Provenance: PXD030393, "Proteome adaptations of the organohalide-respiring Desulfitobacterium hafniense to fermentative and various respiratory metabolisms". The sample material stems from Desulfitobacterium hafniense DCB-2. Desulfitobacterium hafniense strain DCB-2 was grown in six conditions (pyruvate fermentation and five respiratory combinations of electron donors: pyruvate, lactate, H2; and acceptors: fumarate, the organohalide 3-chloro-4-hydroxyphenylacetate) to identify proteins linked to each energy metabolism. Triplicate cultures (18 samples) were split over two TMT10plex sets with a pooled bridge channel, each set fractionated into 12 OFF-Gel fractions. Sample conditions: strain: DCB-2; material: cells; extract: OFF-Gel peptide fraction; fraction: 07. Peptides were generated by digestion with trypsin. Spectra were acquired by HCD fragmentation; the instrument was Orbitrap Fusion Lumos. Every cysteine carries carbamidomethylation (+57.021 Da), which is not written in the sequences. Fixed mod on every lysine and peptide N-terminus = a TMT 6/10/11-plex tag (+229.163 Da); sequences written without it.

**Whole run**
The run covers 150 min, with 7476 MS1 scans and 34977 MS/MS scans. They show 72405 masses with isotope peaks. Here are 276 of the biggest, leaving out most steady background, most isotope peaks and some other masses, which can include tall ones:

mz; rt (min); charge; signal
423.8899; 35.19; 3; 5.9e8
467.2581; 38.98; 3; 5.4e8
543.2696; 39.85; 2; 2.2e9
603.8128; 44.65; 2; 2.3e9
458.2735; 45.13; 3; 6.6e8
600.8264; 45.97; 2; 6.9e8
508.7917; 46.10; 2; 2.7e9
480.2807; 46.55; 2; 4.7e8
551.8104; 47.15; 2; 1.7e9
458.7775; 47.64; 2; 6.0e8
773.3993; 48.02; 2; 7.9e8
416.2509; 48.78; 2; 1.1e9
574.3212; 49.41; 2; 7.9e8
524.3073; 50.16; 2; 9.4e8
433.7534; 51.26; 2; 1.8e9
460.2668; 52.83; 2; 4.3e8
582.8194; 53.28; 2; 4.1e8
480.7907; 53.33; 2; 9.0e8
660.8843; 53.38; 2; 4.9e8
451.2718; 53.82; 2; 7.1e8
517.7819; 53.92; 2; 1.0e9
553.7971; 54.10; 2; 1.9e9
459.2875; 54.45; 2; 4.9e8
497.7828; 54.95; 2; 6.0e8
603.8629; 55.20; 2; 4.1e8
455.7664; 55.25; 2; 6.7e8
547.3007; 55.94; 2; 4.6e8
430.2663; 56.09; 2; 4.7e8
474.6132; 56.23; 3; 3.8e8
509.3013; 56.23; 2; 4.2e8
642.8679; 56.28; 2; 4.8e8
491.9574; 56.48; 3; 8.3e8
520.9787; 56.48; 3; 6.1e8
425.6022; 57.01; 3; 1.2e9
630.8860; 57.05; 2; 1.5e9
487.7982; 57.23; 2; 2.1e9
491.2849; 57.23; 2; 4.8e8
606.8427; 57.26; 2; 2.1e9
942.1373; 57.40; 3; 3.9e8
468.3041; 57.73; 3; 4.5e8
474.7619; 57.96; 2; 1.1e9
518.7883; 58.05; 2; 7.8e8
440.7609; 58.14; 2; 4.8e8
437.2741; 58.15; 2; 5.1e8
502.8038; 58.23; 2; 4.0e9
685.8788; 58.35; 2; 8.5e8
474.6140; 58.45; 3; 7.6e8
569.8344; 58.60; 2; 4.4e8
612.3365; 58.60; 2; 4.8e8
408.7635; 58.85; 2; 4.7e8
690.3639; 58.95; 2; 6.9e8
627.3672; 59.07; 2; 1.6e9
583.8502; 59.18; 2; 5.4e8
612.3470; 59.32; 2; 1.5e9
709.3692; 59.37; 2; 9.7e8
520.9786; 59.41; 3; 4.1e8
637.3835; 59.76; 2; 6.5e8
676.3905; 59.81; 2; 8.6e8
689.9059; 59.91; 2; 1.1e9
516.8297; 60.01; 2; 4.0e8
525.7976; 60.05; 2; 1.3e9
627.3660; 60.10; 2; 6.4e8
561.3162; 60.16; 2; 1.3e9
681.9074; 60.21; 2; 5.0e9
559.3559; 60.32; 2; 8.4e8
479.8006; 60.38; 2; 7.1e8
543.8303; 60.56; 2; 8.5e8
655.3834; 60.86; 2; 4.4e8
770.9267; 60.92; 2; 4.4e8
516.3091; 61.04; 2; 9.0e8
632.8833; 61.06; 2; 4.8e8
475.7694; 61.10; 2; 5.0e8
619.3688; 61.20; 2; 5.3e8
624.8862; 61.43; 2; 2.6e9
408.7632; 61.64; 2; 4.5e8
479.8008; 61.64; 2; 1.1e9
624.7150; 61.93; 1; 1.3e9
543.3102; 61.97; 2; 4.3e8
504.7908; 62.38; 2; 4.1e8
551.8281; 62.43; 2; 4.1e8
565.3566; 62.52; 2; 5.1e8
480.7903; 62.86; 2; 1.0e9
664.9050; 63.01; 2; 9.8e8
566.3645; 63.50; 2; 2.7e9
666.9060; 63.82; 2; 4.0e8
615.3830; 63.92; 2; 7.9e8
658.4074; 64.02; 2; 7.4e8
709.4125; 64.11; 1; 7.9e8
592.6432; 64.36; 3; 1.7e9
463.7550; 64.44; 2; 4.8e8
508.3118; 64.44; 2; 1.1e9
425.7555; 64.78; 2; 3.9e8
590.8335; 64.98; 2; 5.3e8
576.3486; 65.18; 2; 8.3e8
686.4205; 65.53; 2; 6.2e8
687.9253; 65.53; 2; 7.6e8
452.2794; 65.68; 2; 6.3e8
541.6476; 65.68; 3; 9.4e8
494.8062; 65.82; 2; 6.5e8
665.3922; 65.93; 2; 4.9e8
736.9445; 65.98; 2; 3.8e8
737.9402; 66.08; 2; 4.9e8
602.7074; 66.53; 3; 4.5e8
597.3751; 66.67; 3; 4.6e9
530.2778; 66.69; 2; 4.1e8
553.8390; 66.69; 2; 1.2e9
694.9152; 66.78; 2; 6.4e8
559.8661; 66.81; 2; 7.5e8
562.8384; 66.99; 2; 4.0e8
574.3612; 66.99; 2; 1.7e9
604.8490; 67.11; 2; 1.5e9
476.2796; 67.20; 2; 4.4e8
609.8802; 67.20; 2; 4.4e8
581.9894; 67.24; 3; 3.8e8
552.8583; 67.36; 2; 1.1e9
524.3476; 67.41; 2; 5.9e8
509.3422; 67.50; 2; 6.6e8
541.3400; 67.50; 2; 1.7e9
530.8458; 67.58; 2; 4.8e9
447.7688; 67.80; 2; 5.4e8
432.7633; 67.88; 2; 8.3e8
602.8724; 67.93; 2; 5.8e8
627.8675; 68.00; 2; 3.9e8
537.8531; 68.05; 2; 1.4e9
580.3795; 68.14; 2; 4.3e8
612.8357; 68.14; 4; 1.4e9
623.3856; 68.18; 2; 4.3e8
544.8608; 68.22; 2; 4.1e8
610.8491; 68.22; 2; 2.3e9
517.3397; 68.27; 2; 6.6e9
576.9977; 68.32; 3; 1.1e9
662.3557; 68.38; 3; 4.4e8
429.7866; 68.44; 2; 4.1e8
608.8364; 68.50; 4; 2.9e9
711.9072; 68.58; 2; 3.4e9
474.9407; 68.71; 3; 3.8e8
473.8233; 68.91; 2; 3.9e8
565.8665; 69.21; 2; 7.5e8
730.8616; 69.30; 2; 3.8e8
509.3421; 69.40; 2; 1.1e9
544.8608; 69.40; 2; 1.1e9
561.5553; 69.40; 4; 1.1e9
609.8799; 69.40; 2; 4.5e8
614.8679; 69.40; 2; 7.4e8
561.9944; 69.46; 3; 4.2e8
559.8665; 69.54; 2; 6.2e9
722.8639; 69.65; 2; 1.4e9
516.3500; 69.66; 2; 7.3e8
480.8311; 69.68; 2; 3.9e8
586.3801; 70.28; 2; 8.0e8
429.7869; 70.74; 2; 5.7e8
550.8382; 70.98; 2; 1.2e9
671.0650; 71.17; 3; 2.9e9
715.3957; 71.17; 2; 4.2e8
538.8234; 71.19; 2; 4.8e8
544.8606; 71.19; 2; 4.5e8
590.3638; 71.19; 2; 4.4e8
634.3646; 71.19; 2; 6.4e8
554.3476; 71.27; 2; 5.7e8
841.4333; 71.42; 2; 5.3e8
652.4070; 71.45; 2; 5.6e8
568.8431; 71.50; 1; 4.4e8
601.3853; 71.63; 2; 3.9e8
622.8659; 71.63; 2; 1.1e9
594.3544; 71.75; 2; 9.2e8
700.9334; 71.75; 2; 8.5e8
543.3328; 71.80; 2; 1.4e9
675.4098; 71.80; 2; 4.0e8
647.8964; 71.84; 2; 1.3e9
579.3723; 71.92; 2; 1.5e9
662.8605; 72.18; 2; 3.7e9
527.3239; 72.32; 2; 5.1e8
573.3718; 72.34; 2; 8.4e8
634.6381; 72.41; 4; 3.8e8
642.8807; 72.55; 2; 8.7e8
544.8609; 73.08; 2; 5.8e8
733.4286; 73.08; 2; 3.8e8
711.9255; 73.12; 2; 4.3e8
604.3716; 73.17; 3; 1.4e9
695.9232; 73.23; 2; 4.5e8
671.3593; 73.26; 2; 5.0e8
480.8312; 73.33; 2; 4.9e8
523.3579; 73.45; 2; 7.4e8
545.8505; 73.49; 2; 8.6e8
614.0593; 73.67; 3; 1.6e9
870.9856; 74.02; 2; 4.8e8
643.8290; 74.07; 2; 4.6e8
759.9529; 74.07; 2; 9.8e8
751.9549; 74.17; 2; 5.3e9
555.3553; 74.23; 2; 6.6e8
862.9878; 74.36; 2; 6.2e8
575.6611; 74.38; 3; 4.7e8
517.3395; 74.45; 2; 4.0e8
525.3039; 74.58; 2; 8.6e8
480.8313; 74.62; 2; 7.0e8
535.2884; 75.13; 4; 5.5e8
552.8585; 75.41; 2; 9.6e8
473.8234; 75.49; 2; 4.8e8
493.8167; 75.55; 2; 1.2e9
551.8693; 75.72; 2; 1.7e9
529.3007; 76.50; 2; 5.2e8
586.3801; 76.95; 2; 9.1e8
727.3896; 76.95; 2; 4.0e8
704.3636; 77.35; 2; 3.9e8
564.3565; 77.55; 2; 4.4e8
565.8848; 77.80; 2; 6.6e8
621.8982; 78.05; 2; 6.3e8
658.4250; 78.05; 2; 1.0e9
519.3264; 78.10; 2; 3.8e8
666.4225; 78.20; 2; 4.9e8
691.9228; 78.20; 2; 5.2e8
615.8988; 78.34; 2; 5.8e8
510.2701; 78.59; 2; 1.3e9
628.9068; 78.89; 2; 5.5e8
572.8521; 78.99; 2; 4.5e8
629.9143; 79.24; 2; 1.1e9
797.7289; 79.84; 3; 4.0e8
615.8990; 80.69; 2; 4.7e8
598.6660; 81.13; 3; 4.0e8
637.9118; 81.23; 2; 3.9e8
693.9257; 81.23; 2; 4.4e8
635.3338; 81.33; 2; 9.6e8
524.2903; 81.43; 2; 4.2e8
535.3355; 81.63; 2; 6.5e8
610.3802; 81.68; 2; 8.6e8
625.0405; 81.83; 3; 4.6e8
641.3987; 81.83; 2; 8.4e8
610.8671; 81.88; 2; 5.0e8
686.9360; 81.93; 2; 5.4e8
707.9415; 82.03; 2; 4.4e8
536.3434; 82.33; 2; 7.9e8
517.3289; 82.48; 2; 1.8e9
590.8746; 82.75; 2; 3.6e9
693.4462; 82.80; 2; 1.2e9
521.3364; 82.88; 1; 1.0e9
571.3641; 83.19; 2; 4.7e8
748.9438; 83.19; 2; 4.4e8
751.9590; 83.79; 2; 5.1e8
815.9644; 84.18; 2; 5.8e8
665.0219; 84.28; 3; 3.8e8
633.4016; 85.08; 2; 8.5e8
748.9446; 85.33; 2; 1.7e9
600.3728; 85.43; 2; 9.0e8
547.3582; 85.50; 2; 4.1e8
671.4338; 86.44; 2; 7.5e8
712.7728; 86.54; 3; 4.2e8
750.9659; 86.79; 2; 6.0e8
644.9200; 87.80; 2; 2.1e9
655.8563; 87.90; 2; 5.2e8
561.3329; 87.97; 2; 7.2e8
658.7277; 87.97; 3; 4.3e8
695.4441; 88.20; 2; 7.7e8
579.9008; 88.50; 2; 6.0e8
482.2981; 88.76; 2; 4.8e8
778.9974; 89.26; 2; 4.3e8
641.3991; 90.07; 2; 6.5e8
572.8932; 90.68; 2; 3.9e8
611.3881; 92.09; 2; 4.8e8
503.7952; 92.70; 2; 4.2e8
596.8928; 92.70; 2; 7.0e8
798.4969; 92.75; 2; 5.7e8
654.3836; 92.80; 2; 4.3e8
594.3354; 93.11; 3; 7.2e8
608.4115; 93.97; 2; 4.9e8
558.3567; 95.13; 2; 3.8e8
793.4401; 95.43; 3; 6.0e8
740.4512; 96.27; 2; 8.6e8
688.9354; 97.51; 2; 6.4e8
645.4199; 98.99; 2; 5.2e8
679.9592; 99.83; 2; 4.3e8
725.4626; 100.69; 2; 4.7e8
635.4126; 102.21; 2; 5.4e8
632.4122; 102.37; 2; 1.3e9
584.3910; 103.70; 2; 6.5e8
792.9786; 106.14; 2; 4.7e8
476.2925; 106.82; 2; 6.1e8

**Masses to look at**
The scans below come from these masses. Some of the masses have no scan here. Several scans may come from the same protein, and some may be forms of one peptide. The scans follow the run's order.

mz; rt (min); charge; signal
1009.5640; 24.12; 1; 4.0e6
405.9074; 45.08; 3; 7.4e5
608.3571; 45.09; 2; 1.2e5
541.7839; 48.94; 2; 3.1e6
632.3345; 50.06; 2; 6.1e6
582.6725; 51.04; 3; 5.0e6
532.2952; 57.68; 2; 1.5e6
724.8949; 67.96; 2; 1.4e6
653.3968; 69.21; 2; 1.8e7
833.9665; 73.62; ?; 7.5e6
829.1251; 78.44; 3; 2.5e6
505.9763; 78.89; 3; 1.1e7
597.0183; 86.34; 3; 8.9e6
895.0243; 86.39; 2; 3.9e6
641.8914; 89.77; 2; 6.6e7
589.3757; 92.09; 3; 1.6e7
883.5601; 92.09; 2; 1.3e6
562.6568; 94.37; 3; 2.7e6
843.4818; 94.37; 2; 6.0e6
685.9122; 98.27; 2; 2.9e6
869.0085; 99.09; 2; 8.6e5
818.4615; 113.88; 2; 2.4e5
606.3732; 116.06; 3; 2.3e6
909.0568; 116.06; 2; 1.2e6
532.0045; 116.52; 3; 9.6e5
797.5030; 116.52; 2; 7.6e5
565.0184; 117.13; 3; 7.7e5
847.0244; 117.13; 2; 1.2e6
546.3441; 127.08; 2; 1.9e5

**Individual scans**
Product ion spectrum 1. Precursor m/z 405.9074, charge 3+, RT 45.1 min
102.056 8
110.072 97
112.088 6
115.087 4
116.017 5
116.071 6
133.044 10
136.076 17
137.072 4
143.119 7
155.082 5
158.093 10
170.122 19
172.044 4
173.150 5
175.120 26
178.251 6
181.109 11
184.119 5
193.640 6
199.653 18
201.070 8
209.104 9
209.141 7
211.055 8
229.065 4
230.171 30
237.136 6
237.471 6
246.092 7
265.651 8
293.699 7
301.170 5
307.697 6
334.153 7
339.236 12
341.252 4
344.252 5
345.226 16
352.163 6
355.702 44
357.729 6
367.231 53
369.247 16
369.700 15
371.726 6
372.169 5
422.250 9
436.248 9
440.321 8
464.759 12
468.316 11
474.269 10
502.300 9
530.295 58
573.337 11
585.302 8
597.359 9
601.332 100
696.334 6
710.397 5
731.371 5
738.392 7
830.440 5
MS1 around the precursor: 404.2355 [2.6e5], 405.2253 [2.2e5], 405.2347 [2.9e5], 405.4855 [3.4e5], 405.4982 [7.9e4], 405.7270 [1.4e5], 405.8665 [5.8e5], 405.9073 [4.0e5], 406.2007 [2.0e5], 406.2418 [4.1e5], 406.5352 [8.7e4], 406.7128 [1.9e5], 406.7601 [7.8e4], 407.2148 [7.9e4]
Proposed sequence: RVEQEGIR
Assignment confidence: confident, 99%
Source protein: Wadjet protein JetD C-terminal domain-containing protein (Dhaf_0671, B8FVV0)
Ions assigned: 102.056: imm(E); 112.088: imm(R-NH3); 158.093: y1-NH3; 175.120: y1; 193.640: b1(2+); 230.171: whole tag; 307.697: b3(2+); 345.226: y3; 371.726: b4(2+); 436.248: b5(2+); 464.759: b6(2+); 468.316: b2-NH3; 474.269: y4; 585.302: y5-NH3; 597.359: b3-NH3; 731.371: y6; 830.440: y7

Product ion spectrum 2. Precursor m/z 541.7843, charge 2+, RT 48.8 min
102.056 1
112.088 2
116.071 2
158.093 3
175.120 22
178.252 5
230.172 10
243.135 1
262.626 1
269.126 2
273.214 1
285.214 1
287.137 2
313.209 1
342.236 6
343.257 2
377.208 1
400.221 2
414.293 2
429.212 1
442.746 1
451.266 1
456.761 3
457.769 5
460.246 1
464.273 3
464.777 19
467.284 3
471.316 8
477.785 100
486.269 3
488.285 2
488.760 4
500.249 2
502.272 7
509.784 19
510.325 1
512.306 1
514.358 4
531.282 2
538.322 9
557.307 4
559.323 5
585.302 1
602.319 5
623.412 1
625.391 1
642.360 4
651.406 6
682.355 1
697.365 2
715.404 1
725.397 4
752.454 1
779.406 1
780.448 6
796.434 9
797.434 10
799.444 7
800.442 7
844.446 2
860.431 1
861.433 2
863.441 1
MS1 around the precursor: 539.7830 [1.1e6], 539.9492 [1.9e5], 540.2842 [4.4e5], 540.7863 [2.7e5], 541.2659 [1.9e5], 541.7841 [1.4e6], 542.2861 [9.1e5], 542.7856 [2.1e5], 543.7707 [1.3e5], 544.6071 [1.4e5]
Proposed sequence: M(+15.99)M(+15.99)AALER
Assignment confidence: fairly confident, 90%
Source protein: Transcriptional regulator, LysR family (Dhaf_0616, B8FV36)
Ions assigned: 102.056: imm(E); 112.088: imm(R-NH3); 158.093: y1-NH3; 175.120: y1; 230.172: whole tag; 287.137: y2-NH3; 377.208: b1; 400.221: y3-NH3; 460.246: b2-CH4SO; 488.285: y4; 509.784: parent-CH4SO(2+); 531.282: b3-CH4SO; 559.323: y5; 602.319: b4-CH4SO; 642.360: y6-CH4SO; 715.404: b5-CH4SO; 779.406: b5; 844.446: b6-CH4SO

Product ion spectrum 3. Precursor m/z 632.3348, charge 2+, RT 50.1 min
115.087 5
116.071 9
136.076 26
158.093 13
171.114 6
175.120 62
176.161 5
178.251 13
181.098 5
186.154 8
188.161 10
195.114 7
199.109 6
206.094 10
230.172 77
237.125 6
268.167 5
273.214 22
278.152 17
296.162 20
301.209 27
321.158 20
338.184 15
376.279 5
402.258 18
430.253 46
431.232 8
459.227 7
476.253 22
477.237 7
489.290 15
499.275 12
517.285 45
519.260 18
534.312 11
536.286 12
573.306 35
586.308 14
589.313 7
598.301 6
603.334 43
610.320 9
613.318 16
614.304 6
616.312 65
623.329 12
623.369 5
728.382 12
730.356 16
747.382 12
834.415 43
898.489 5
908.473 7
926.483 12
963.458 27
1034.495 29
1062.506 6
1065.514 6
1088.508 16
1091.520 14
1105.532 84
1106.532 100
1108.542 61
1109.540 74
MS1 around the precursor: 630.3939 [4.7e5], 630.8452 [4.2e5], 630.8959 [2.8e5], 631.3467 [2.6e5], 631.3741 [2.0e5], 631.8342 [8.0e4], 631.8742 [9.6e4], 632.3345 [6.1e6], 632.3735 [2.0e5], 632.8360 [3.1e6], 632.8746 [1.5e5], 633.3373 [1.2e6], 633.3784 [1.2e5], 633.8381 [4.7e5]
Proposed sequence: AESNPPTYR
Assignment confidence: confident, 99%
Source protein: ACT domain-containing protein (Dhaf_3129, B8G091)
Ions assigned: 136.076: imm(Y); 158.093: y1-NH3; 171.114: internal PT-CO; 175.120: y1; 181.098: internal PT-H2O; 195.114: internal PP; 199.109: internal PT; 230.172: whole tag; 273.214: a1; 278.152: internal PPT-H2O; 296.162: internal PPT; 301.209: b1; 321.158: y2-NH3; 338.184: y2; 402.258: a2; 430.253: b2; 459.227: internal PPTY; 489.290: a3; 499.275: b3-H2O; 517.285: b3; 519.260: y4-NH3; 536.286: y4; 613.318: b4-H2O; 614.304: b4-NH3; 616.312: y5-NH3; 623.329: parent-H2O(2+); 728.382: b5; 730.356: y6-NH3; 747.382: y6; 834.415: y7; 898.489: a7; 908.473: b7-H2O; 926.483: b7; 963.458: y8

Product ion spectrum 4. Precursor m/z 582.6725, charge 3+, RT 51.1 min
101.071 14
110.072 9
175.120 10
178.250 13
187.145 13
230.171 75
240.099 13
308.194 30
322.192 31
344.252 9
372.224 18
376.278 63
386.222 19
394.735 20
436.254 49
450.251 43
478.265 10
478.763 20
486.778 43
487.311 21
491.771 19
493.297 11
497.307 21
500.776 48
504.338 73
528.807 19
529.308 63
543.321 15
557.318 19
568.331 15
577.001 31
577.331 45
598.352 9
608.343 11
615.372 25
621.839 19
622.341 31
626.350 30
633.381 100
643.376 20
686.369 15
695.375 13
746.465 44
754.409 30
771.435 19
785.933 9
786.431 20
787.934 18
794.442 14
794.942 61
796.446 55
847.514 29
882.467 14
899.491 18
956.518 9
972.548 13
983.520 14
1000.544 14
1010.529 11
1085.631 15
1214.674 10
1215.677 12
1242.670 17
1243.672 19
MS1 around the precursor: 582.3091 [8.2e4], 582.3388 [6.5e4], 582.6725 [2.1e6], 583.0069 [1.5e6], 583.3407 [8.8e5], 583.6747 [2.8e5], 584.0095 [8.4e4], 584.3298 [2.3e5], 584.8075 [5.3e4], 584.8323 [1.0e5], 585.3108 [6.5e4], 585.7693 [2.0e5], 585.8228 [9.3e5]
Proposed sequence: RQEQQTLEQK
Assignment confidence: confident, 99%
Source protein: Chromosome partition protein Smc (smc, B8FRR8)
Ions assigned: 101.071: imm(Q); 230.171: whole tag; 322.192: b3(2+); 376.278: y1; 386.222: b4(2+); 450.251: b5(2+); 487.311: y2-NH3; 491.771: b6-H2O(2+); 497.307: b2-NH3; 500.776: b6(2+); 504.338: y2; 557.318: b7(2+); 577.001: parent-NH3(3+); 577.331: parent-NH3(3+)+i; 615.372: y3-H2O; 621.839: b8(2+); 626.350: b3-NH3; 633.381: y3; 643.376: b3; 746.465: y4; 754.409: b4-NH3; 771.435: b4; 847.514: y5; 882.467: b5-NH3; 899.491: b5; 972.548: a6; 983.520: b6-NH3; 1000.544: b6; 1085.631: y7-H2O; 1214.674: y8-H2O; 1215.677: y8-H2O+i; 1242.670: b8; 1243.672: b8+i

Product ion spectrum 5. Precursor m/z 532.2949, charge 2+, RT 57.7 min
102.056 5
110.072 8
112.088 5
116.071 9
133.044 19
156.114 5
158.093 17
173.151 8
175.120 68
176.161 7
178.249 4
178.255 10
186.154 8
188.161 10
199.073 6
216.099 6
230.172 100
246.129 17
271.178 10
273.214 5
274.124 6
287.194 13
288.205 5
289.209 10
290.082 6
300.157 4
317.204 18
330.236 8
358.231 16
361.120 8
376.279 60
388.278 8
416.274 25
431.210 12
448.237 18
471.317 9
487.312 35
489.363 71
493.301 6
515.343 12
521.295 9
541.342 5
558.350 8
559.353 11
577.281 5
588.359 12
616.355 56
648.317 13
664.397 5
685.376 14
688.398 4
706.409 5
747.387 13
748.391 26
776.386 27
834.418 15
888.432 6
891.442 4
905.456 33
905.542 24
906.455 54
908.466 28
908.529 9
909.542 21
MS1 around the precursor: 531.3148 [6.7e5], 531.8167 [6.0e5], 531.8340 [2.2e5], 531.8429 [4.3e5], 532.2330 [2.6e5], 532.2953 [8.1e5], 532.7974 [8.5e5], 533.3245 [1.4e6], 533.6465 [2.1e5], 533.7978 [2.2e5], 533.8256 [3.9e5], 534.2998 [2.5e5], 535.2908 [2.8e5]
Proposed sequence: SVAECIR
Assignment confidence: confident, 99%
Source protein: Diguanylate cyclase (Dhaf_1716, B8FPU8)
Ions assigned: 102.056: imm(E); 112.088: imm(R-NH3); 133.044: imm(C(cam)); 158.093: y1-NH3; 175.120: y1; 230.172: whole tag; 271.178: y2-NH3; 288.205: y2; 289.209: a1; 300.157: internal VAE; 317.204: b1; 361.120: internal AEC; 388.278: a2; 416.274: b2; 431.210: y3-NH3; 448.237: y3; 487.312: b3; 577.281: y4; 588.359: a4; 616.355: b4; 648.317: y5; 747.387: y6; 748.391: a5; 776.386: b5

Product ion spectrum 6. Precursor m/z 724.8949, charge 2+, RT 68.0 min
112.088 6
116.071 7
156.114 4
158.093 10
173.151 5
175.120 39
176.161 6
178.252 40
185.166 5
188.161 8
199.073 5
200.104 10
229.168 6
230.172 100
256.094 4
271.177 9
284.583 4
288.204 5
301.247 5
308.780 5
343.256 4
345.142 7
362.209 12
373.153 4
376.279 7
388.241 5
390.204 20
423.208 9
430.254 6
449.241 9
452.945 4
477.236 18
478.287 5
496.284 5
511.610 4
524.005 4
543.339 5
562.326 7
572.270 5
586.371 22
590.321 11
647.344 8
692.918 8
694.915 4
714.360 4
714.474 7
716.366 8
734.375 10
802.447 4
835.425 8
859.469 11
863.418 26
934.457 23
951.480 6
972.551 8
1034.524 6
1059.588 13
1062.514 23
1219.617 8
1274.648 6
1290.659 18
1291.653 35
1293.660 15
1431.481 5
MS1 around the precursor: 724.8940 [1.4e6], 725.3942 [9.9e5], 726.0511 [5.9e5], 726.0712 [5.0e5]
Proposed sequence: CSIGSEAQVIR
Assignment confidence: confident, 99%
Source protein: Diguanylate cyclase (Dhaf_1716, B8FPU8)
Ions assigned: 112.088: imm(R-NH3); 158.093: y1-NH3; 175.120: y1; 200.104: internal AQ; 230.172: whole tag; 271.177: y2-NH3; 288.204: y2; 345.142: internal GSEA; 362.209: a1; 390.204: b1; 449.241: a2; 477.236: b2; 562.326: a3; 586.371: y5; 590.321: b3; 647.344: b4; 716.366: b5-H2O; 734.375: b5; 802.447: y7; 835.425: a6; 859.469: y8; 863.418: b6; 934.457: b7; 972.551: y9; 1034.524: a8; 1059.588: y10; 1062.514: b8

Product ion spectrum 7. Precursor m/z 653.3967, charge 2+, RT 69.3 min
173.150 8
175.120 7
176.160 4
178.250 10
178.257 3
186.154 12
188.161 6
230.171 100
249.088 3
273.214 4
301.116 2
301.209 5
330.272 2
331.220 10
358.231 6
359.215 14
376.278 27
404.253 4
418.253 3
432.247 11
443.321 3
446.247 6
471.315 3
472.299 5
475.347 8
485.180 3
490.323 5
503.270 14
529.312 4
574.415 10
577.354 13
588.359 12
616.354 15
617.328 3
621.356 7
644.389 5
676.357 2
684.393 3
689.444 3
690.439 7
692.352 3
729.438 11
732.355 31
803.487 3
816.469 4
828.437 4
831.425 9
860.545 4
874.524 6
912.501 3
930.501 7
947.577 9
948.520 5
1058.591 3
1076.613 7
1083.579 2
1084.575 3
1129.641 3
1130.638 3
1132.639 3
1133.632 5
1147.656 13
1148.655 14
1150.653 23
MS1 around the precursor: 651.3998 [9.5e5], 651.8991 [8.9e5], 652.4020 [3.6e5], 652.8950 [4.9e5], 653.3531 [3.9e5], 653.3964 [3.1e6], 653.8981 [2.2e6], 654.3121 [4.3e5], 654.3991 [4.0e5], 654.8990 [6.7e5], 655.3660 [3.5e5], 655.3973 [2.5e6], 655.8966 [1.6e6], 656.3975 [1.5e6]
Proposed sequence: ESGILSNK
Assignment confidence: confident, 99%
Source protein: Chromosome partition protein Smc (smc, B8FRR8)
Ions assigned: 230.171: whole tag; 331.220: a1; 359.215: b1; 376.278: y1; 418.253: a2; 446.247: b2; 490.323: y2; 503.270: b3; 577.354: y3; 588.359: a4; 616.354: b4; 644.389: parent-H2O(2+); 690.439: y4; 729.438: b5; 816.469: b6; 860.545: y6; 912.501: b7-H2O; 947.577: y7

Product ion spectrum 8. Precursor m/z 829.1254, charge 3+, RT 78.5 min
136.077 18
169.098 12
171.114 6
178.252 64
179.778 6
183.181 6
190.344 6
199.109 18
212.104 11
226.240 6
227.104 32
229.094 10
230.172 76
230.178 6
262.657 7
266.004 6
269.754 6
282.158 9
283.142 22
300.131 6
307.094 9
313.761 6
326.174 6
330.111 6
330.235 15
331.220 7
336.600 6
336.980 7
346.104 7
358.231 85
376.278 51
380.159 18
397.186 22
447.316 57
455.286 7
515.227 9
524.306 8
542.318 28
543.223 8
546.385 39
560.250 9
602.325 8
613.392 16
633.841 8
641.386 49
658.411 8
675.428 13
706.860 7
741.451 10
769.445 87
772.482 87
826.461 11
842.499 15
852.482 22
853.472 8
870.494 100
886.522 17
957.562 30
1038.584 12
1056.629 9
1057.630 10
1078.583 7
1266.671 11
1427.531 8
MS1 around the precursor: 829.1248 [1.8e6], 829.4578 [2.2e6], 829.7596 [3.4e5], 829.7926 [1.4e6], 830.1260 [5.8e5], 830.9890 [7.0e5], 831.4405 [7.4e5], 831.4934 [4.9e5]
Proposed sequence: QPSVQTPANNYVANPEVAK
Assignment confidence: confident, 99%
Source protein: Flagellar protein FlaG protein (Dhaf_4190, B8FTV5)
Ions assigned: 136.077: imm(Y); 169.098: internal PA; 171.114: internal VA; 199.109: internal TP; 212.104: internal NP; 227.104: internal PE; 229.094: internal NN; 230.172: whole tag; 283.142: internal PAN; 300.131: internal ANN; 326.174: internal PEV; 330.235: a1; 358.231: b1; 376.278: y1; 397.186: internal PANN; 447.316: y2; 455.286: b2; 524.306: b3-H2O; 542.318: b3; 546.385: y3; 560.250: internal PANNY; 613.392: a4; 641.386: b4; 675.428: y4; 741.451: a5; 769.445: b5; 772.482: y5; 842.499: a6; 852.482: b6-H2O; 853.472: b6-NH3; 870.494: b6; 886.522: y6; 957.562: y7; 1038.584: b8; 1056.629: y8; 1057.630: y8+i; 1266.671: b10

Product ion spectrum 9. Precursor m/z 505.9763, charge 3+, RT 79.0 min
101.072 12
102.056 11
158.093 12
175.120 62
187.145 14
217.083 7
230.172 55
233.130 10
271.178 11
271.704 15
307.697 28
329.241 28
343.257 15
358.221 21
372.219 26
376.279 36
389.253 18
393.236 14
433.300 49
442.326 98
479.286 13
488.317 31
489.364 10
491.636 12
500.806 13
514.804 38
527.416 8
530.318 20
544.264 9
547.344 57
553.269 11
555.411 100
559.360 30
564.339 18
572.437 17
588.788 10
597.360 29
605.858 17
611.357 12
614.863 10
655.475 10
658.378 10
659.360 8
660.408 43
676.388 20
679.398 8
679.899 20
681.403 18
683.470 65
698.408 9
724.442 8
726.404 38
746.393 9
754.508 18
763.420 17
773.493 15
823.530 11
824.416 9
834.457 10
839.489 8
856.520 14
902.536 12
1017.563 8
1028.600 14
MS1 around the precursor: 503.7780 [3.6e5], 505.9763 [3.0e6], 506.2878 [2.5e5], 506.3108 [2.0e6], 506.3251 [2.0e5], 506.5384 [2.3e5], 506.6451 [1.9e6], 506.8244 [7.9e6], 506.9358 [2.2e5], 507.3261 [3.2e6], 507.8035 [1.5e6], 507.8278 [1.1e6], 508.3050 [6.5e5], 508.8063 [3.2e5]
Proposed sequence: IRDEITAVTIR
Assignment confidence: confident, 99%
Source protein: Chromosome partition protein Smc (smc, B8FRR8)
Ions assigned: 102.056: imm(E); 158.093: y1-NH3; 175.120: y1; 230.172: whole tag; 271.178: y2-NH3; 307.697: b3(2+); 343.257: b1; 372.219: b4(2+); 389.253: y3; 479.286: b6(2+); 488.317: y4; 514.804: b7(2+); 559.360: y5; 564.339: b8(2+); 597.360: b3-NH3; 605.858: b9-H2O(2+); 614.863: b9(2+); 660.408: y6; 726.404: b4-NH3; 773.493: y7; 839.489: b5-NH3; 856.520: b5; 902.536: y8; 1017.563: y9; 1028.600: b7
Another precursor seems to contribute: VLLQASENGK, charge 3, m/z 506.31; its peaks: 376.279: y1; 433.300: y2; 442.326: b2; 547.344: y3; 555.411: b3; 676.388: y4; 683.470: b4; 754.508: b5; 763.420: y5; 834.457: y6

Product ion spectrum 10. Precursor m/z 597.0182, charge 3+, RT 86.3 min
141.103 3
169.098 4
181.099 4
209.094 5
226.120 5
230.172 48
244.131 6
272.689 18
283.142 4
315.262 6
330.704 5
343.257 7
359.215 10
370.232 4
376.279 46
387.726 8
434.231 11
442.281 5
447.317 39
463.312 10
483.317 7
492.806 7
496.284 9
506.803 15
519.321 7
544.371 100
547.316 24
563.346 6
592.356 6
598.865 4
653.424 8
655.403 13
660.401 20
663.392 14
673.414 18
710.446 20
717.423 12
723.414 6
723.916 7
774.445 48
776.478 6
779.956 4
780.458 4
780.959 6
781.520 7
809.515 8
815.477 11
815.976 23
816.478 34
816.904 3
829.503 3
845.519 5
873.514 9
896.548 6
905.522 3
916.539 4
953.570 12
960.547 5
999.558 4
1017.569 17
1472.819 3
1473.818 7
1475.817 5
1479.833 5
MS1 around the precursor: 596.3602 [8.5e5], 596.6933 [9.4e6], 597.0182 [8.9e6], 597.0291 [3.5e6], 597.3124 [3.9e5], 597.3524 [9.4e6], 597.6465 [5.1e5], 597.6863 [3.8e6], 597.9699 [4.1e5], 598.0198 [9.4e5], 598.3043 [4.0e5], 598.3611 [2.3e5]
Proposed sequence: GM(+15.99)LLGGVSGVEPAK
Assignment confidence: confident, 99%
Source protein: Alanine dehydrogenase (Dhaf_2068, B8FRW7)
Ions assigned: 141.103: internal PA-CO; 169.098: internal PA; 226.120: internal GVS-H2O; 230.172: whole tag; 244.131: internal GVS; 272.689: y3(2+); 370.232: b2-CH4SO; 376.279: y1; 434.231: b2; 447.317: y2; 483.317: b3-CH4SO; 519.321: a3; 544.371: y3; 547.316: b3; 653.424: b5-CH4SO; 655.403: y4-H2O; 660.401: b4; 673.414: y4; 710.446: b6-CH4SO; 717.423: b5; 774.445: b6; 809.515: b7-CH4SO; 829.503: y6; 845.519: a7; 873.514: b7; 896.548: b8-CH4SO; 916.539: y7; 953.570: b9-CH4SO; 960.547: b8; 999.558: b9-H2O; 1017.569: b9

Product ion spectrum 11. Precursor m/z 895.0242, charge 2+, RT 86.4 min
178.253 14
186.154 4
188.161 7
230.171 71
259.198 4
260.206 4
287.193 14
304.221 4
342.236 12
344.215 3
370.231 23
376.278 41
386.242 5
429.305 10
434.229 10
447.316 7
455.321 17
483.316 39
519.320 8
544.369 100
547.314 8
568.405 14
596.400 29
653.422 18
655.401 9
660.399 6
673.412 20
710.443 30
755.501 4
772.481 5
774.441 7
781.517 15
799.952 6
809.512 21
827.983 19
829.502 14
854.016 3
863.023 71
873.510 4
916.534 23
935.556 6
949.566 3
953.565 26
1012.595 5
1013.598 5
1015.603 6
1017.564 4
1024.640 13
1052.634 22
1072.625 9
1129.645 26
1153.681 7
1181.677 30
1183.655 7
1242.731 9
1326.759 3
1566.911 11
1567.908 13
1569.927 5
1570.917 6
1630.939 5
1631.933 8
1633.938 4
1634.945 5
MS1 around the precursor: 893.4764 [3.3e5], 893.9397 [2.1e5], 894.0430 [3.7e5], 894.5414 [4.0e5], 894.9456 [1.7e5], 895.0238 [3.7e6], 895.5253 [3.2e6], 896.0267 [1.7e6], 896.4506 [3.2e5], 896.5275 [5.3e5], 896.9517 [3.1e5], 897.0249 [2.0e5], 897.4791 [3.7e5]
The same neutral mass as scan 10, at another charge and at about the same time. The peaks in common include scan 10's b7, b9, y1, y2, y3, y4, y6 and y7.
Proposed sequence: GM(+15.99)LLGGVSGVEPAK
Assignment confidence: confident, 99%
Source protein: Alanine dehydrogenase (Dhaf_2068, B8FRW7)
Ions assigned: 230.171: whole tag; 259.198: a1; 287.193: b1; 370.231: b2-CH4SO; 376.278: y1; 429.305: y2-H2O; 434.229: b2; 447.316: y2; 483.316: b3-CH4SO; 519.320: a3; 544.369: y3; 547.314: b3; 596.400: b4-CH4SO; 653.422: b5-CH4SO; 655.401: y4-H2O; 660.399: b4; 673.412: y4; 710.443: b6-CH4SO; 772.481: y5; 774.441: b6; 809.512: b7-CH4SO; 829.502: y6; 863.023: parent-CH4SO(2+); 873.510: b7; 916.534: y7; 953.565: b9-CH4SO; 1015.603: y8; 1017.564: b9; 1052.634: b10-CH4SO; 1072.625: y9; 1129.645: y10; 1181.677: b11-CH4SO; 1242.731: y11

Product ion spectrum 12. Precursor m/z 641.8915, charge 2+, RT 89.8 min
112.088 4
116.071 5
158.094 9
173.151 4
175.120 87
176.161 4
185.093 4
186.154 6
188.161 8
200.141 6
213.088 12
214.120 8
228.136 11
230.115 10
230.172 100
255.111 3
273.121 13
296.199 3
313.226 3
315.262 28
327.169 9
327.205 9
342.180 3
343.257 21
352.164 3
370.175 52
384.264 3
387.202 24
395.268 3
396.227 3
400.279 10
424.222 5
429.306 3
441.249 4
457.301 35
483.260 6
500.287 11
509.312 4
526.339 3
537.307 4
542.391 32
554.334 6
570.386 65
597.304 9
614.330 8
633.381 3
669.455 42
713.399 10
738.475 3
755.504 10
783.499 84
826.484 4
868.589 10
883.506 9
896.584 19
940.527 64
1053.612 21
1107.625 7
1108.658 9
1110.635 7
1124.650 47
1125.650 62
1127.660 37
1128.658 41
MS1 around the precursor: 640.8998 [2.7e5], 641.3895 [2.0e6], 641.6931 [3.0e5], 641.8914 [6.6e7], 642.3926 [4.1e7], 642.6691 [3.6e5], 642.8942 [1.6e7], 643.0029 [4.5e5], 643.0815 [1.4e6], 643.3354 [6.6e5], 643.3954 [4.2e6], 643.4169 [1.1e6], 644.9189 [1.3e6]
Proposed sequence: IGGIVNLPDR
Assignment confidence: confident, 99%
Source protein: CheW protein (Dhaf_4120, B8FTN7)
Ions assigned: 112.088: imm(R-NH3); 158.094: y1-NH3; 175.120: y1; 185.093: internal PD-CO; 200.141: internal NL-CO; 213.088: internal PD; 214.120: internal VN; 228.136: internal NL; 230.172: whole tag; 273.121: y2-NH3; 315.262: a1; 327.205: internal IVN; 343.257: b1; 370.175: y3-NH3; 387.202: y3; 400.279: b2; 429.306: a3; 457.301: b3; 483.260: y4-NH3; 500.287: y4; 542.391: a4; 570.386: b4; 597.304: y5-NH3; 614.330: y5; 633.381: parent-NH3(2+); 669.455: b5; 713.399: y6; 755.504: a6; 783.499: b6; 826.484: y7; 868.589: a7; 883.506: y8; 896.584: b7; 940.527: y9; 1108.658: b9

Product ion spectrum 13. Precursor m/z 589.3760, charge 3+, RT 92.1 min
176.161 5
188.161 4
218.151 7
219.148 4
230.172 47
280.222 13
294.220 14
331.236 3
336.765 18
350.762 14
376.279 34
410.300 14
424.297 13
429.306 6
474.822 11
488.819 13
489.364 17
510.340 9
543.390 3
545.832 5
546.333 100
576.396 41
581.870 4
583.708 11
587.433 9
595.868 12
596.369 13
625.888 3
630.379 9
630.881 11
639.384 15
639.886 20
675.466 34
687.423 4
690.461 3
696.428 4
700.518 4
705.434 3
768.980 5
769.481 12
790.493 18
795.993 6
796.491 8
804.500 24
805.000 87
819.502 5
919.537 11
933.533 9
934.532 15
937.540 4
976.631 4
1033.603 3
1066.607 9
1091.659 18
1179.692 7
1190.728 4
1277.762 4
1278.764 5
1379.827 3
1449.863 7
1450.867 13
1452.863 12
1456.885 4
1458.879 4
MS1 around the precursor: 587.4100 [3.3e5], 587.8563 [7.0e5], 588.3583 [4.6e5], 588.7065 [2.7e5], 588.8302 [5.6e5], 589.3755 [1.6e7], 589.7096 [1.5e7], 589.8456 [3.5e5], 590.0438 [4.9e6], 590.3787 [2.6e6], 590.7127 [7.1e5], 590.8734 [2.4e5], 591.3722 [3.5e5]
Proposed sequence: KLFEDVSLK
Assignment confidence: confident, 99%
Source protein: ABC transporter related (Dhaf_1560, B8FP85)
Ions assigned: 230.172: whole tag; 294.220: b1(2+); 350.762: b2(2+); 376.279: y1; 424.297: b3(2+); 488.819: b4(2+); 489.364: y2; 546.333: b5(2+); 576.396: y3; 587.433: b1; 595.868: b6(2+); 596.369: b6(2+)+i; 630.379: b7-H2O(2+); 630.881: b7-H2O(2+)+i; 639.384: b7(2+); 639.886: b7(2+)+i; 675.466: y4; 700.518: b2; 790.493: y5; 919.537: y6; 976.631: b4; 1066.607: y7; 1091.659: b5; 1179.692: y8; 1190.728: b6; 1277.762: b7; 1278.764: b7+i

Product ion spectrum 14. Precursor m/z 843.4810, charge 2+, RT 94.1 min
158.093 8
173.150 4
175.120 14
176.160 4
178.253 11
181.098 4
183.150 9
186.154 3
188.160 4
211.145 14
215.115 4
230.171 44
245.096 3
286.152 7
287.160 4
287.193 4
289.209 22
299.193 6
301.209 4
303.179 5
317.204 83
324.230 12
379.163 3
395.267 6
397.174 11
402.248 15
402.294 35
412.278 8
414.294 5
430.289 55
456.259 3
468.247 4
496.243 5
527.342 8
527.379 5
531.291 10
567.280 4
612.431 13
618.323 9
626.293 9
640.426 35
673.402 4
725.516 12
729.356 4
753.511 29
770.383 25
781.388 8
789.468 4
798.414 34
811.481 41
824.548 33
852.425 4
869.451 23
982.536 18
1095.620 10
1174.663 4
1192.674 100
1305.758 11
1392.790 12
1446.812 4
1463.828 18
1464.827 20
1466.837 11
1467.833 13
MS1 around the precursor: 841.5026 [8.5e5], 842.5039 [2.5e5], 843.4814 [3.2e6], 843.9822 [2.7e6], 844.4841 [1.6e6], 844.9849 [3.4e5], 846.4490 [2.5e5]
Proposed sequence: SLPLLAPM(+15.99)SEVAGR
Assignment confidence: confident, 99%
Source protein: Alanine dehydrogenase (Dhaf_2068, B8FRW7)
Ions assigned: 158.093: y1-NH3; 175.120: y1; 215.115: y2-NH3; 230.171: whole tag; 286.152: y3-NH3; 289.209: a1; 303.179: y3; 317.204: b1; 324.230: internal LPL; 395.267: internal PLLA; 402.248: y4; 402.294: a2; 412.278: b2-H2O; 430.289: b2; 527.342: b3; 531.291: y5; 612.431: a4; 618.323: y6; 640.426: b4; 725.516: a5; 753.511: b5; 798.414: y8-CH4SO; 811.481: parent-CH4SO(2+); 824.548: b6; 869.451: y9-CH4SO; 982.536: y10-CH4SO; 1095.620: y11-CH4SO; 1192.674: y12-CH4SO; 1305.758: y13-CH4SO

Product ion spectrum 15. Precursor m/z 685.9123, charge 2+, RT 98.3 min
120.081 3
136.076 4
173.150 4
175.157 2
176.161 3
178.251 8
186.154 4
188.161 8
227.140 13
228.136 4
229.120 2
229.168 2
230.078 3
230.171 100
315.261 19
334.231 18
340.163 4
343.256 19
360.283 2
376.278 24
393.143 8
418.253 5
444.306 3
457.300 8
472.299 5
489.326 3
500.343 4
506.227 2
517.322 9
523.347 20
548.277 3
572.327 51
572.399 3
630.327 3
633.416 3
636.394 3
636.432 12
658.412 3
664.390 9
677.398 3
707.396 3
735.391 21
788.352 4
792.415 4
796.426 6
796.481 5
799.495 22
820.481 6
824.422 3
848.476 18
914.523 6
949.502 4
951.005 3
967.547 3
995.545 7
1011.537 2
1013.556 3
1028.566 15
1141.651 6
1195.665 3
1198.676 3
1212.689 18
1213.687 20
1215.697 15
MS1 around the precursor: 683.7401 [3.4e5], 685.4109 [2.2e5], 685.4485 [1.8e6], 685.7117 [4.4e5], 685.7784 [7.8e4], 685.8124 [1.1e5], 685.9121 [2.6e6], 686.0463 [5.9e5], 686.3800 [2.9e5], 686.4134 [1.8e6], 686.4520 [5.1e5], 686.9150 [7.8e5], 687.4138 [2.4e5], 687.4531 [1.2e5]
Proposed sequence: INDYLFK
Assignment confidence: confident, 99%
Source protein: Transposase (Dhaf_4711, B8FXV5)
Ions assigned: 120.081: imm(F); 136.076: imm(Y); 230.078: internal ND; 230.171: whole tag; 315.261: a1; 343.256: b1; 376.278: y1; 393.143: internal NDY; 457.300: b2; 506.227: internal NDYL; 523.347: y2; 572.327: b3; 636.432: y3; 677.398: parent-NH3(2+); 707.396: a4; 735.391: b4; 799.495: y4; 820.481: a5; 848.476: b5; 914.523: y5; 967.547: a6; 995.545: b6; 1011.537: y6-NH3; 1028.566: y6

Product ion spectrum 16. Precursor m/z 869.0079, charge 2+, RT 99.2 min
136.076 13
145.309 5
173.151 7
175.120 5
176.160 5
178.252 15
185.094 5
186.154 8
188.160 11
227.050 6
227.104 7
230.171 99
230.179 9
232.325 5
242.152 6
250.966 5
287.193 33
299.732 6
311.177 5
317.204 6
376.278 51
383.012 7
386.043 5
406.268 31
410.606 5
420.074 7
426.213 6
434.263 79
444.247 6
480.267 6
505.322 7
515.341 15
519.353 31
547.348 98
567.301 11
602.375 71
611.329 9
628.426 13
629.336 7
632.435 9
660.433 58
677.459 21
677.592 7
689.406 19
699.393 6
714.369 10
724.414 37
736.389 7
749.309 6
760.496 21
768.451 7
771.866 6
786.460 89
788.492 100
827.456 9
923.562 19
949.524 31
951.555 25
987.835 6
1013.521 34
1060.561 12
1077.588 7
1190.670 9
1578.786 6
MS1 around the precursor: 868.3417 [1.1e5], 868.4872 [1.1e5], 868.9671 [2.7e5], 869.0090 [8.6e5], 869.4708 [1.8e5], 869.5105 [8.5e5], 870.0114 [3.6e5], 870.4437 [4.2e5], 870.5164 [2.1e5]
Proposed sequence: GFLLQYPSPEK
Assignment confidence: confident, 99%
Source protein: ACT domain-containing protein (Dhaf_3129, B8G091)
Ions assigned: 136.076: imm(Y); 185.094: internal PS; 227.104: internal PE; 230.171: whole tag; 242.152: internal LQ; 287.193: b1; 376.278: y1; 406.268: a2; 434.263: b2; 505.322: y2; 519.353: a3; 547.348: b3; 602.375: y3; 632.435: a4; 660.433: b4; 689.406: y4; 760.496: a5; 768.451: y5-H2O; 786.460: y5; 788.492: b5; 923.562: a6; 949.524: y6; 951.555: b6; 1060.561: y7-NH3; 1077.588: y7; 1190.670: y8

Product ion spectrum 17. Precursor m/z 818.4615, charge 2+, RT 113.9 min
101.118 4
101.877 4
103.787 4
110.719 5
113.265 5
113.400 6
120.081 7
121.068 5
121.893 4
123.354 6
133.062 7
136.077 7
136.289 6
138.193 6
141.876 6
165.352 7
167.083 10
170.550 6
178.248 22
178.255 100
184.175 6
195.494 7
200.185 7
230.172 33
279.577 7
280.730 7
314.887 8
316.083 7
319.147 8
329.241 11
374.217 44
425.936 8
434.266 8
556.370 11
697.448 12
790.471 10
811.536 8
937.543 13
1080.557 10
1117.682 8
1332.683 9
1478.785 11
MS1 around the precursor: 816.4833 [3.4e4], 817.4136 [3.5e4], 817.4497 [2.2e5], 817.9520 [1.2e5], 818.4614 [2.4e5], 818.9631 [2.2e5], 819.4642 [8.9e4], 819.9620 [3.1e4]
Proposed sequence: VLNFSFLPDAQR
Assignment confidence: leaning, 70%
Source protein: Transposase (Dhaf_4711, B8FXV5), if the peptide is right
Ions assigned: 120.081: imm(F); 230.172: whole tag; 329.241: b1; 374.217: y3; 556.370: b3; 790.471: b5; 937.543: b6; 1080.557: y9

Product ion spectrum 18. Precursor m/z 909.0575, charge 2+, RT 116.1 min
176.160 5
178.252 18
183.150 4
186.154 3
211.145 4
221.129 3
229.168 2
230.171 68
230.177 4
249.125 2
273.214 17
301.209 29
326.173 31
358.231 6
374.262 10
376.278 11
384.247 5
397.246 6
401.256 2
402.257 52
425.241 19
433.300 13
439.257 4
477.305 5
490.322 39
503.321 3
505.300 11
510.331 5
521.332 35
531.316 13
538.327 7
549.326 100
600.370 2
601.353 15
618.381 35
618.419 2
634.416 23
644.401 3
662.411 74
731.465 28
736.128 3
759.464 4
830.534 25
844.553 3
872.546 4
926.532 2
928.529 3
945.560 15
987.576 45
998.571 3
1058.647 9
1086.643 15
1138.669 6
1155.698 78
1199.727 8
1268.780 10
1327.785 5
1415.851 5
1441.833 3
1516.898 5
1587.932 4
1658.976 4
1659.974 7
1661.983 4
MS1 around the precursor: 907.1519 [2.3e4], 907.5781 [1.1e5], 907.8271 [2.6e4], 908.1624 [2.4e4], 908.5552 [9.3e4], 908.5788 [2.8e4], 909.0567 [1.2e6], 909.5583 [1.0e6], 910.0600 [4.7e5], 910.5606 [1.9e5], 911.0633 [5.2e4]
Proposed sequence: ATFLPLDVIQGGK
Assignment confidence: confident, 99%
Source protein: Chromosome partition protein Smc (smc, B8FRR8)
Ions assigned: 183.150: internal LP-CO; 211.145: internal LP; 221.129: internal TF-CO; 230.171: whole tag; 249.125: internal TF; 273.214: a1; 301.209: b1; 326.173: internal PLD; 374.262: a2; 376.278: y1; 384.247: b2-H2O; 402.257: b2; 425.241: internal PLDV; 433.300: y2; 439.257: internal LPLD; 490.322: y3; 521.332: a3; 531.316: b3-H2O; 538.327: internal PLDVI; 549.326: b3; 600.370: y4-H2O; 601.353: y4-NH3; 618.381: y4; 634.416: a4; 644.401: b4-H2O; 662.411: b4; 731.465: y5; 759.464: b5; 830.534: y6; 844.553: a6; 872.546: b6; 928.529: y7-NH3; 945.560: y7; 987.576: b7; 1058.647: y8; 1086.643: b8; 1138.669: y9-NH3; 1155.698: y9; 1199.727: b9; 1268.780: y10; 1327.785: b10; 1415.851: y11; 1441.833: b12; 1516.898: y12

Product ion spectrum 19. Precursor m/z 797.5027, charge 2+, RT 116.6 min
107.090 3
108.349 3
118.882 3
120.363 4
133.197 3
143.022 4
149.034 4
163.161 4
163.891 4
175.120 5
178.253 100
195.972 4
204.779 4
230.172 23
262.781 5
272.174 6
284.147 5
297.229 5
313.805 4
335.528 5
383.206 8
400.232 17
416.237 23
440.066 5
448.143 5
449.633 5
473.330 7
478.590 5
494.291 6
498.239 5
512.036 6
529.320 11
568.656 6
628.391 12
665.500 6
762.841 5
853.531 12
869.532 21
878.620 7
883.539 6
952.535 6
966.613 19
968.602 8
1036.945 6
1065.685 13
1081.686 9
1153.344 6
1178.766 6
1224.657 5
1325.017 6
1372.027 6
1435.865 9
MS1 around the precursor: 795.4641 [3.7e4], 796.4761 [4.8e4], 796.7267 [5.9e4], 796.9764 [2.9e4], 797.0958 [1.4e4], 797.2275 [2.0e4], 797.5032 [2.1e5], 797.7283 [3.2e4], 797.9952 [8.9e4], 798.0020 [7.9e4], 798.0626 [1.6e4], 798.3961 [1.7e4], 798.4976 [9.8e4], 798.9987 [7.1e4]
Proposed sequence: ADLVIGAVLIPGAR
Assignment confidence: confident, 99%
Source protein: Alanine dehydrogenase (Dhaf_2068, B8FRW7)
Ions assigned: 175.120: y1; 230.172: whole tag; 383.206: y4-NH3; 400.232: y4; 416.237: b2; 529.320: b3; 628.391: b4; 853.531: y9; 869.532: b7; 966.613: y10; 968.602: b8; 1065.685: y11; 1081.686: b9; 1178.766: y12

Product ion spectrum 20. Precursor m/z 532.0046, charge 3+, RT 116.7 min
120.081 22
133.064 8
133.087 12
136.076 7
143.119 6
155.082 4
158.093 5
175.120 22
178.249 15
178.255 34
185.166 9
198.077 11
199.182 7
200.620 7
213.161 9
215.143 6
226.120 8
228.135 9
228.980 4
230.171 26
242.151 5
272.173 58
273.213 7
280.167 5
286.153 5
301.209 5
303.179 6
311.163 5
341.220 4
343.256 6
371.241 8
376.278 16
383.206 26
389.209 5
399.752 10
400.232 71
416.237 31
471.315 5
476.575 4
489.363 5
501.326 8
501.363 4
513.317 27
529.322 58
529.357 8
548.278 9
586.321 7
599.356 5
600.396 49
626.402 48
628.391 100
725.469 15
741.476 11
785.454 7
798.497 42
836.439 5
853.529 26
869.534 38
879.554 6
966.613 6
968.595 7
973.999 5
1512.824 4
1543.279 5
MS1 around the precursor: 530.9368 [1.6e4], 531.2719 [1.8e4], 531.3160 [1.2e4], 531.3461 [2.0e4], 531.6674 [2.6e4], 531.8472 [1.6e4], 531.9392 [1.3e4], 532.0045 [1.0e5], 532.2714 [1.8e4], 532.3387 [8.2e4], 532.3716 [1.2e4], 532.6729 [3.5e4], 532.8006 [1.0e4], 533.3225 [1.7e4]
The same neutral mass as scan 19, in a different charge state and at about the same time. Recurring here: scan 19's b3, b4, b7, b8, y1, y4, y9 and y10.
Proposed sequence: ADLVIGAVLIPGAR
Assignment confidence: confident, 99%
Source protein: Alanine dehydrogenase (Dhaf_2068, B8FRW7)
Ions assigned: 155.082: internal PG; 158.093: y1-NH3; 175.120: y1; 185.166: internal LV-CO; 200.620: y4(2+); 213.161: internal LV; 226.120: internal PGA; 228.135: internal GAV; 230.171: whole tag; 242.151: internal IGA; 273.213: a1; 286.153: y3-NH3; 301.209: b1; 303.179: y3; 341.220: internal VIGA; 383.206: y4-NH3; 400.232: y4; 416.237: b2; 501.326: a3; 513.317: y5; 529.322: b3; 626.402: y6; 628.391: b4; 725.469: y7; 741.476: b5; 798.497: b6; 853.529: y9; 869.534: b7; 966.613: y10; 968.595: b8
Another precursor seems to contribute: LSVAPLSVLVDPR, charge 3, m/z 532.33; its peaks: 272.173: y2; 529.357: b3; 599.356: y5; 600.396: b4; 785.454: y7

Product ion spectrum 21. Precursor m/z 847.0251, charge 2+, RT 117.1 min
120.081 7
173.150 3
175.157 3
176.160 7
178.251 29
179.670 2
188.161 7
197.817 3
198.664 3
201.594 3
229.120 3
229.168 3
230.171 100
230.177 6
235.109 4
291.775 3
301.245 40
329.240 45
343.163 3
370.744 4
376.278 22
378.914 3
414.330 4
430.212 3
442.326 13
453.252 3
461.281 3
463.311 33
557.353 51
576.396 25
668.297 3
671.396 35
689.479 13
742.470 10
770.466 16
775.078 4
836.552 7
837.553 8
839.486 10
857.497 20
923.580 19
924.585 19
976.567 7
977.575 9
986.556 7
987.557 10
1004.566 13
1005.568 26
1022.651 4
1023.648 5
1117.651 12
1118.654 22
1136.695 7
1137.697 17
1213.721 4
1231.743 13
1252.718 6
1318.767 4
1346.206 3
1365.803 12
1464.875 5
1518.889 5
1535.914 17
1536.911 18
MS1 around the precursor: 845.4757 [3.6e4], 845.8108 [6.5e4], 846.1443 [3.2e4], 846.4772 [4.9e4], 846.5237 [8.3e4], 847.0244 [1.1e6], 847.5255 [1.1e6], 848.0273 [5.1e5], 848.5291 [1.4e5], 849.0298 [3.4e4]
Proposed sequence: VLDNVSFILSK
Assignment confidence: confident, 99%
Source protein: ABC transporter related (Dhaf_1560, B8FP85)
Ions assigned: 120.081: imm(F); 229.120: internal LD; 230.171: whole tag; 235.109: internal SF; 301.245: a1; 329.240: b1; 343.163: internal LDN; 376.278: y1; 414.330: a2; 442.326: b2; 461.281: internal SFIL; 463.311: y2; 557.353: b3; 576.396: y3; 671.396: b4; 689.479: y4; 742.470: a5; 770.466: b5; 836.552: y5; 839.486: b6-H2O; 857.497: b6; 923.580: y6; 924.585: y6+i; 976.567: a7; 986.556: b7-H2O; 1004.566: b7; 1022.651: y7; 1023.648: y7+i; 1117.651: b8; 1136.695: y8

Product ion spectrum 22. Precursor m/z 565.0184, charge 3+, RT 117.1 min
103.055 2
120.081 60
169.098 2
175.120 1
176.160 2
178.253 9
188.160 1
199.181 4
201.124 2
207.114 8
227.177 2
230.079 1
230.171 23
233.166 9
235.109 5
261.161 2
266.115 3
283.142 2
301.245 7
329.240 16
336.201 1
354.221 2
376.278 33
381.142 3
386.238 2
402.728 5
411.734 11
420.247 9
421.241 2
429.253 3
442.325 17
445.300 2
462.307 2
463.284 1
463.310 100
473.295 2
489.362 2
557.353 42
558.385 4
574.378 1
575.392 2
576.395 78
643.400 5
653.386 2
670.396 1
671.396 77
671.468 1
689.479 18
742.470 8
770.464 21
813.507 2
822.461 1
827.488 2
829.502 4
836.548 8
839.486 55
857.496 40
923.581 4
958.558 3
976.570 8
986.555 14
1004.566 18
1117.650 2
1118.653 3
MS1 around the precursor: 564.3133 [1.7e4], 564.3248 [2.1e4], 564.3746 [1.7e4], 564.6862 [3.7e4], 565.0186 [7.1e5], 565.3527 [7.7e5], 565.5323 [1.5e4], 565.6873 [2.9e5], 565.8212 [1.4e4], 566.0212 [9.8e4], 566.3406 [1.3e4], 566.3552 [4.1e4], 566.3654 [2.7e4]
Same neutral mass as scan 21, at another charge and at about the same time. Shared peaks include scan 21's b7, b8, y1, y2, y3, y4, y5 and y6.
Proposed sequence: VLDNVSFILSK
Assignment confidence: confident, 99%
Source protein: ABC transporter related (Dhaf_1560, B8FP85)
Ions assigned: 120.081: imm(F); 199.181: internal IL-CO; 201.124: internal LS; 207.114: internal SF-CO; 227.177: internal IL; 230.079: internal DN; 230.171: whole tag; 233.166: internal FI-CO; 235.109: internal SF; 261.161: internal FI; 301.245: a1; 329.240: b1; 376.278: y1; 442.325: b2; 445.300: y2-H2O; 463.310: y2; 557.353: b3; 558.385: y3-H2O; 576.395: y3; 643.400: a4; 653.386: b4-H2O; 671.396: b4; 671.468: y4-H2O; 689.479: y4; 742.470: a5; 770.464: b5; 829.502: a6; 836.548: y5; 839.486: b6-H2O; 857.496: b6; 923.581: y6; 976.570: a7; 986.555: b7-H2O; 1004.566: b7; 1117.650: b8

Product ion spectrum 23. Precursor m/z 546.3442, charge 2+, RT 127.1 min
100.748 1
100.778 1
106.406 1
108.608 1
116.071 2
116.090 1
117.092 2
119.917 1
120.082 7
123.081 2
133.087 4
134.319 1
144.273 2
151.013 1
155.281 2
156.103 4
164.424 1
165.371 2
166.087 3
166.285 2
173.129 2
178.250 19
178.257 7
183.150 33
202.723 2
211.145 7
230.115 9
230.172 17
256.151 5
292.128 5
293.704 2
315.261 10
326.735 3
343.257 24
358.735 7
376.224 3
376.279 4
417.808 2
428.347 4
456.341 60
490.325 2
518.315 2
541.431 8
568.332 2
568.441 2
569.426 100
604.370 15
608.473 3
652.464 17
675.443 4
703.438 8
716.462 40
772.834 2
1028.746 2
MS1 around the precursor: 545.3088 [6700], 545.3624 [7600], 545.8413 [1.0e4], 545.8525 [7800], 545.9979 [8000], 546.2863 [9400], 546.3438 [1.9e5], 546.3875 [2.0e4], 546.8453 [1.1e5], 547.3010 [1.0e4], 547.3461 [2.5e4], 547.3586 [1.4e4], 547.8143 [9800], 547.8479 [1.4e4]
Proposed sequence: IIIM(+15.99)PLF
Assignment confidence: fairly confident, 90%
Source protein: Cobalamin (Vitamin B12) biosynthesis CbiX protein (Dhaf_1302, B8G240)
Ions assigned: 120.082: imm(F); 166.087: y1; 183.150: internal PL-CO; 211.145: internal PL; 230.172: whole tag; 315.261: a1; 343.257: b1; 376.224: y3; 428.347: a2; 456.341: b2; 541.431: a3; 569.426: b3; 652.464: b4-CH4SO; 716.462: b4

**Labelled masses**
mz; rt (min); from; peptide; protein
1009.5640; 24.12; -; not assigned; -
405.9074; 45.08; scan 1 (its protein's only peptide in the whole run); RVEQEGIR; Wadjet protein JetD C-terminal domain-containing protein (B8FVV0) (rests on one peptide)
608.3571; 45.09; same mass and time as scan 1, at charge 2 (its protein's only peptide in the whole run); RVEQEGIR; Wadjet protein JetD C-terminal domain-containing protein (B8FVV0) (rests on one peptide)
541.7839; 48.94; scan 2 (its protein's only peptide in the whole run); M(+15.99)M(+15.99)AALER; Transcriptional regulator, LysR family (B8FV36) (rests on one peptide)
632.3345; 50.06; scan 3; AESNPPTYR; ACT domain-containing protein (B8G091)
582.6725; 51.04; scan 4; RQEQQTLEQK; smc
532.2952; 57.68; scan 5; SVAECIR; Diguanylate cyclase (B8FPU8)
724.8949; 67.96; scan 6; CSIGSEAQVIR; Diguanylate cyclase (B8FPU8)
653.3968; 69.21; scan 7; ESGILSNK; smc
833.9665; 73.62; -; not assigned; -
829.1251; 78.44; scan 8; QPSVQTPANNYVANPEVAK; Flagellar protein FlaG protein (B8FTV5)
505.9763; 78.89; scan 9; IRDEITAVTIR; smc
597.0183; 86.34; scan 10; GM(+15.99)LLGGVSGVEPAK; Alanine dehydrogenase (B8FRW7)
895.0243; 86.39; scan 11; GM(+15.99)LLGGVSGVEPAK; Alanine dehydrogenase (B8FRW7)
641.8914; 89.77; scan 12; IGGIVNLPDR; CheW protein (B8FTN7)
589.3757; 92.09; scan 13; KLFEDVSLK; ABC transporter related (B8FP85)
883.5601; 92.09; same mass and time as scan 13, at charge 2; KLFEDVSLK; ABC transporter related (B8FP85)
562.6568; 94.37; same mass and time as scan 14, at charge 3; SLPLLAPM(+15.99)SEVAGR; Alanine dehydrogenase (B8FRW7)
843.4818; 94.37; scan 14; SLPLLAPM(+15.99)SEVAGR; Alanine dehydrogenase (B8FRW7)
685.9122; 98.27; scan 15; INDYLFK; Transposase (B8FXV5)
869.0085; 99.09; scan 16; GFLLQYPSPEK; ACT domain-containing protein (B8G091)
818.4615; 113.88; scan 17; VLNFSFLPDAQR (uncertain); Transposase (B8FXV5), if the peptide is right
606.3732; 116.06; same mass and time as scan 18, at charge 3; ATFLPLDVIQGGK; smc
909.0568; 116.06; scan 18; ATFLPLDVIQGGK; smc
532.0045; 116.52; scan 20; ADLVIGAVLIPGAR; Alanine dehydrogenase (B8FRW7)
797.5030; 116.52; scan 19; ADLVIGAVLIPGAR; Alanine dehydrogenase (B8FRW7)
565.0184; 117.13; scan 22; VLDNVSFILSK; ABC transporter related (B8FP85)
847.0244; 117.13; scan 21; VLDNVSFILSK; ABC transporter related (B8FP85)
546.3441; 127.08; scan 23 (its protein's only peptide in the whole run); IIIM(+15.99)PLF; Cobalamin (Vitamin B12) biosynthesis CbiX protein (B8G240) (rests on one peptide)

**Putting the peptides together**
- Scans 3 and 16: 2 peptides of ACT domain-containing protein (Dhaf_3129, B8G091). These scans cover residues 36-46 and 85-93 of its 245 residues.
- Scans 4, 7, 9 and 18: 4 peptides of Chromosome partition protein Smc (smc, B8FRR8). These scans cover residues 274-281, 585-597, 756-766 and 925-934 of its 1198 residues.
- Scans 5 and 6: 2 peptides of Diguanylate cyclase (Dhaf_1716, B8FPU8). These scans cover residues 397-414 of its 515 residues.
- Scans 10, 11, 14, 19 and 20: 3 peptides of Alanine dehydrogenase (Dhaf_2068, B8FRW7). These scans cover residues 126-139, 157-170 and 232-245 of its 371 residues.
- Scans 13, 21 and 22: 2 peptides of ABC transporter related (Dhaf_1560, B8FP85). These scans cover residues 39-47 and 358-368 of its 554 residues.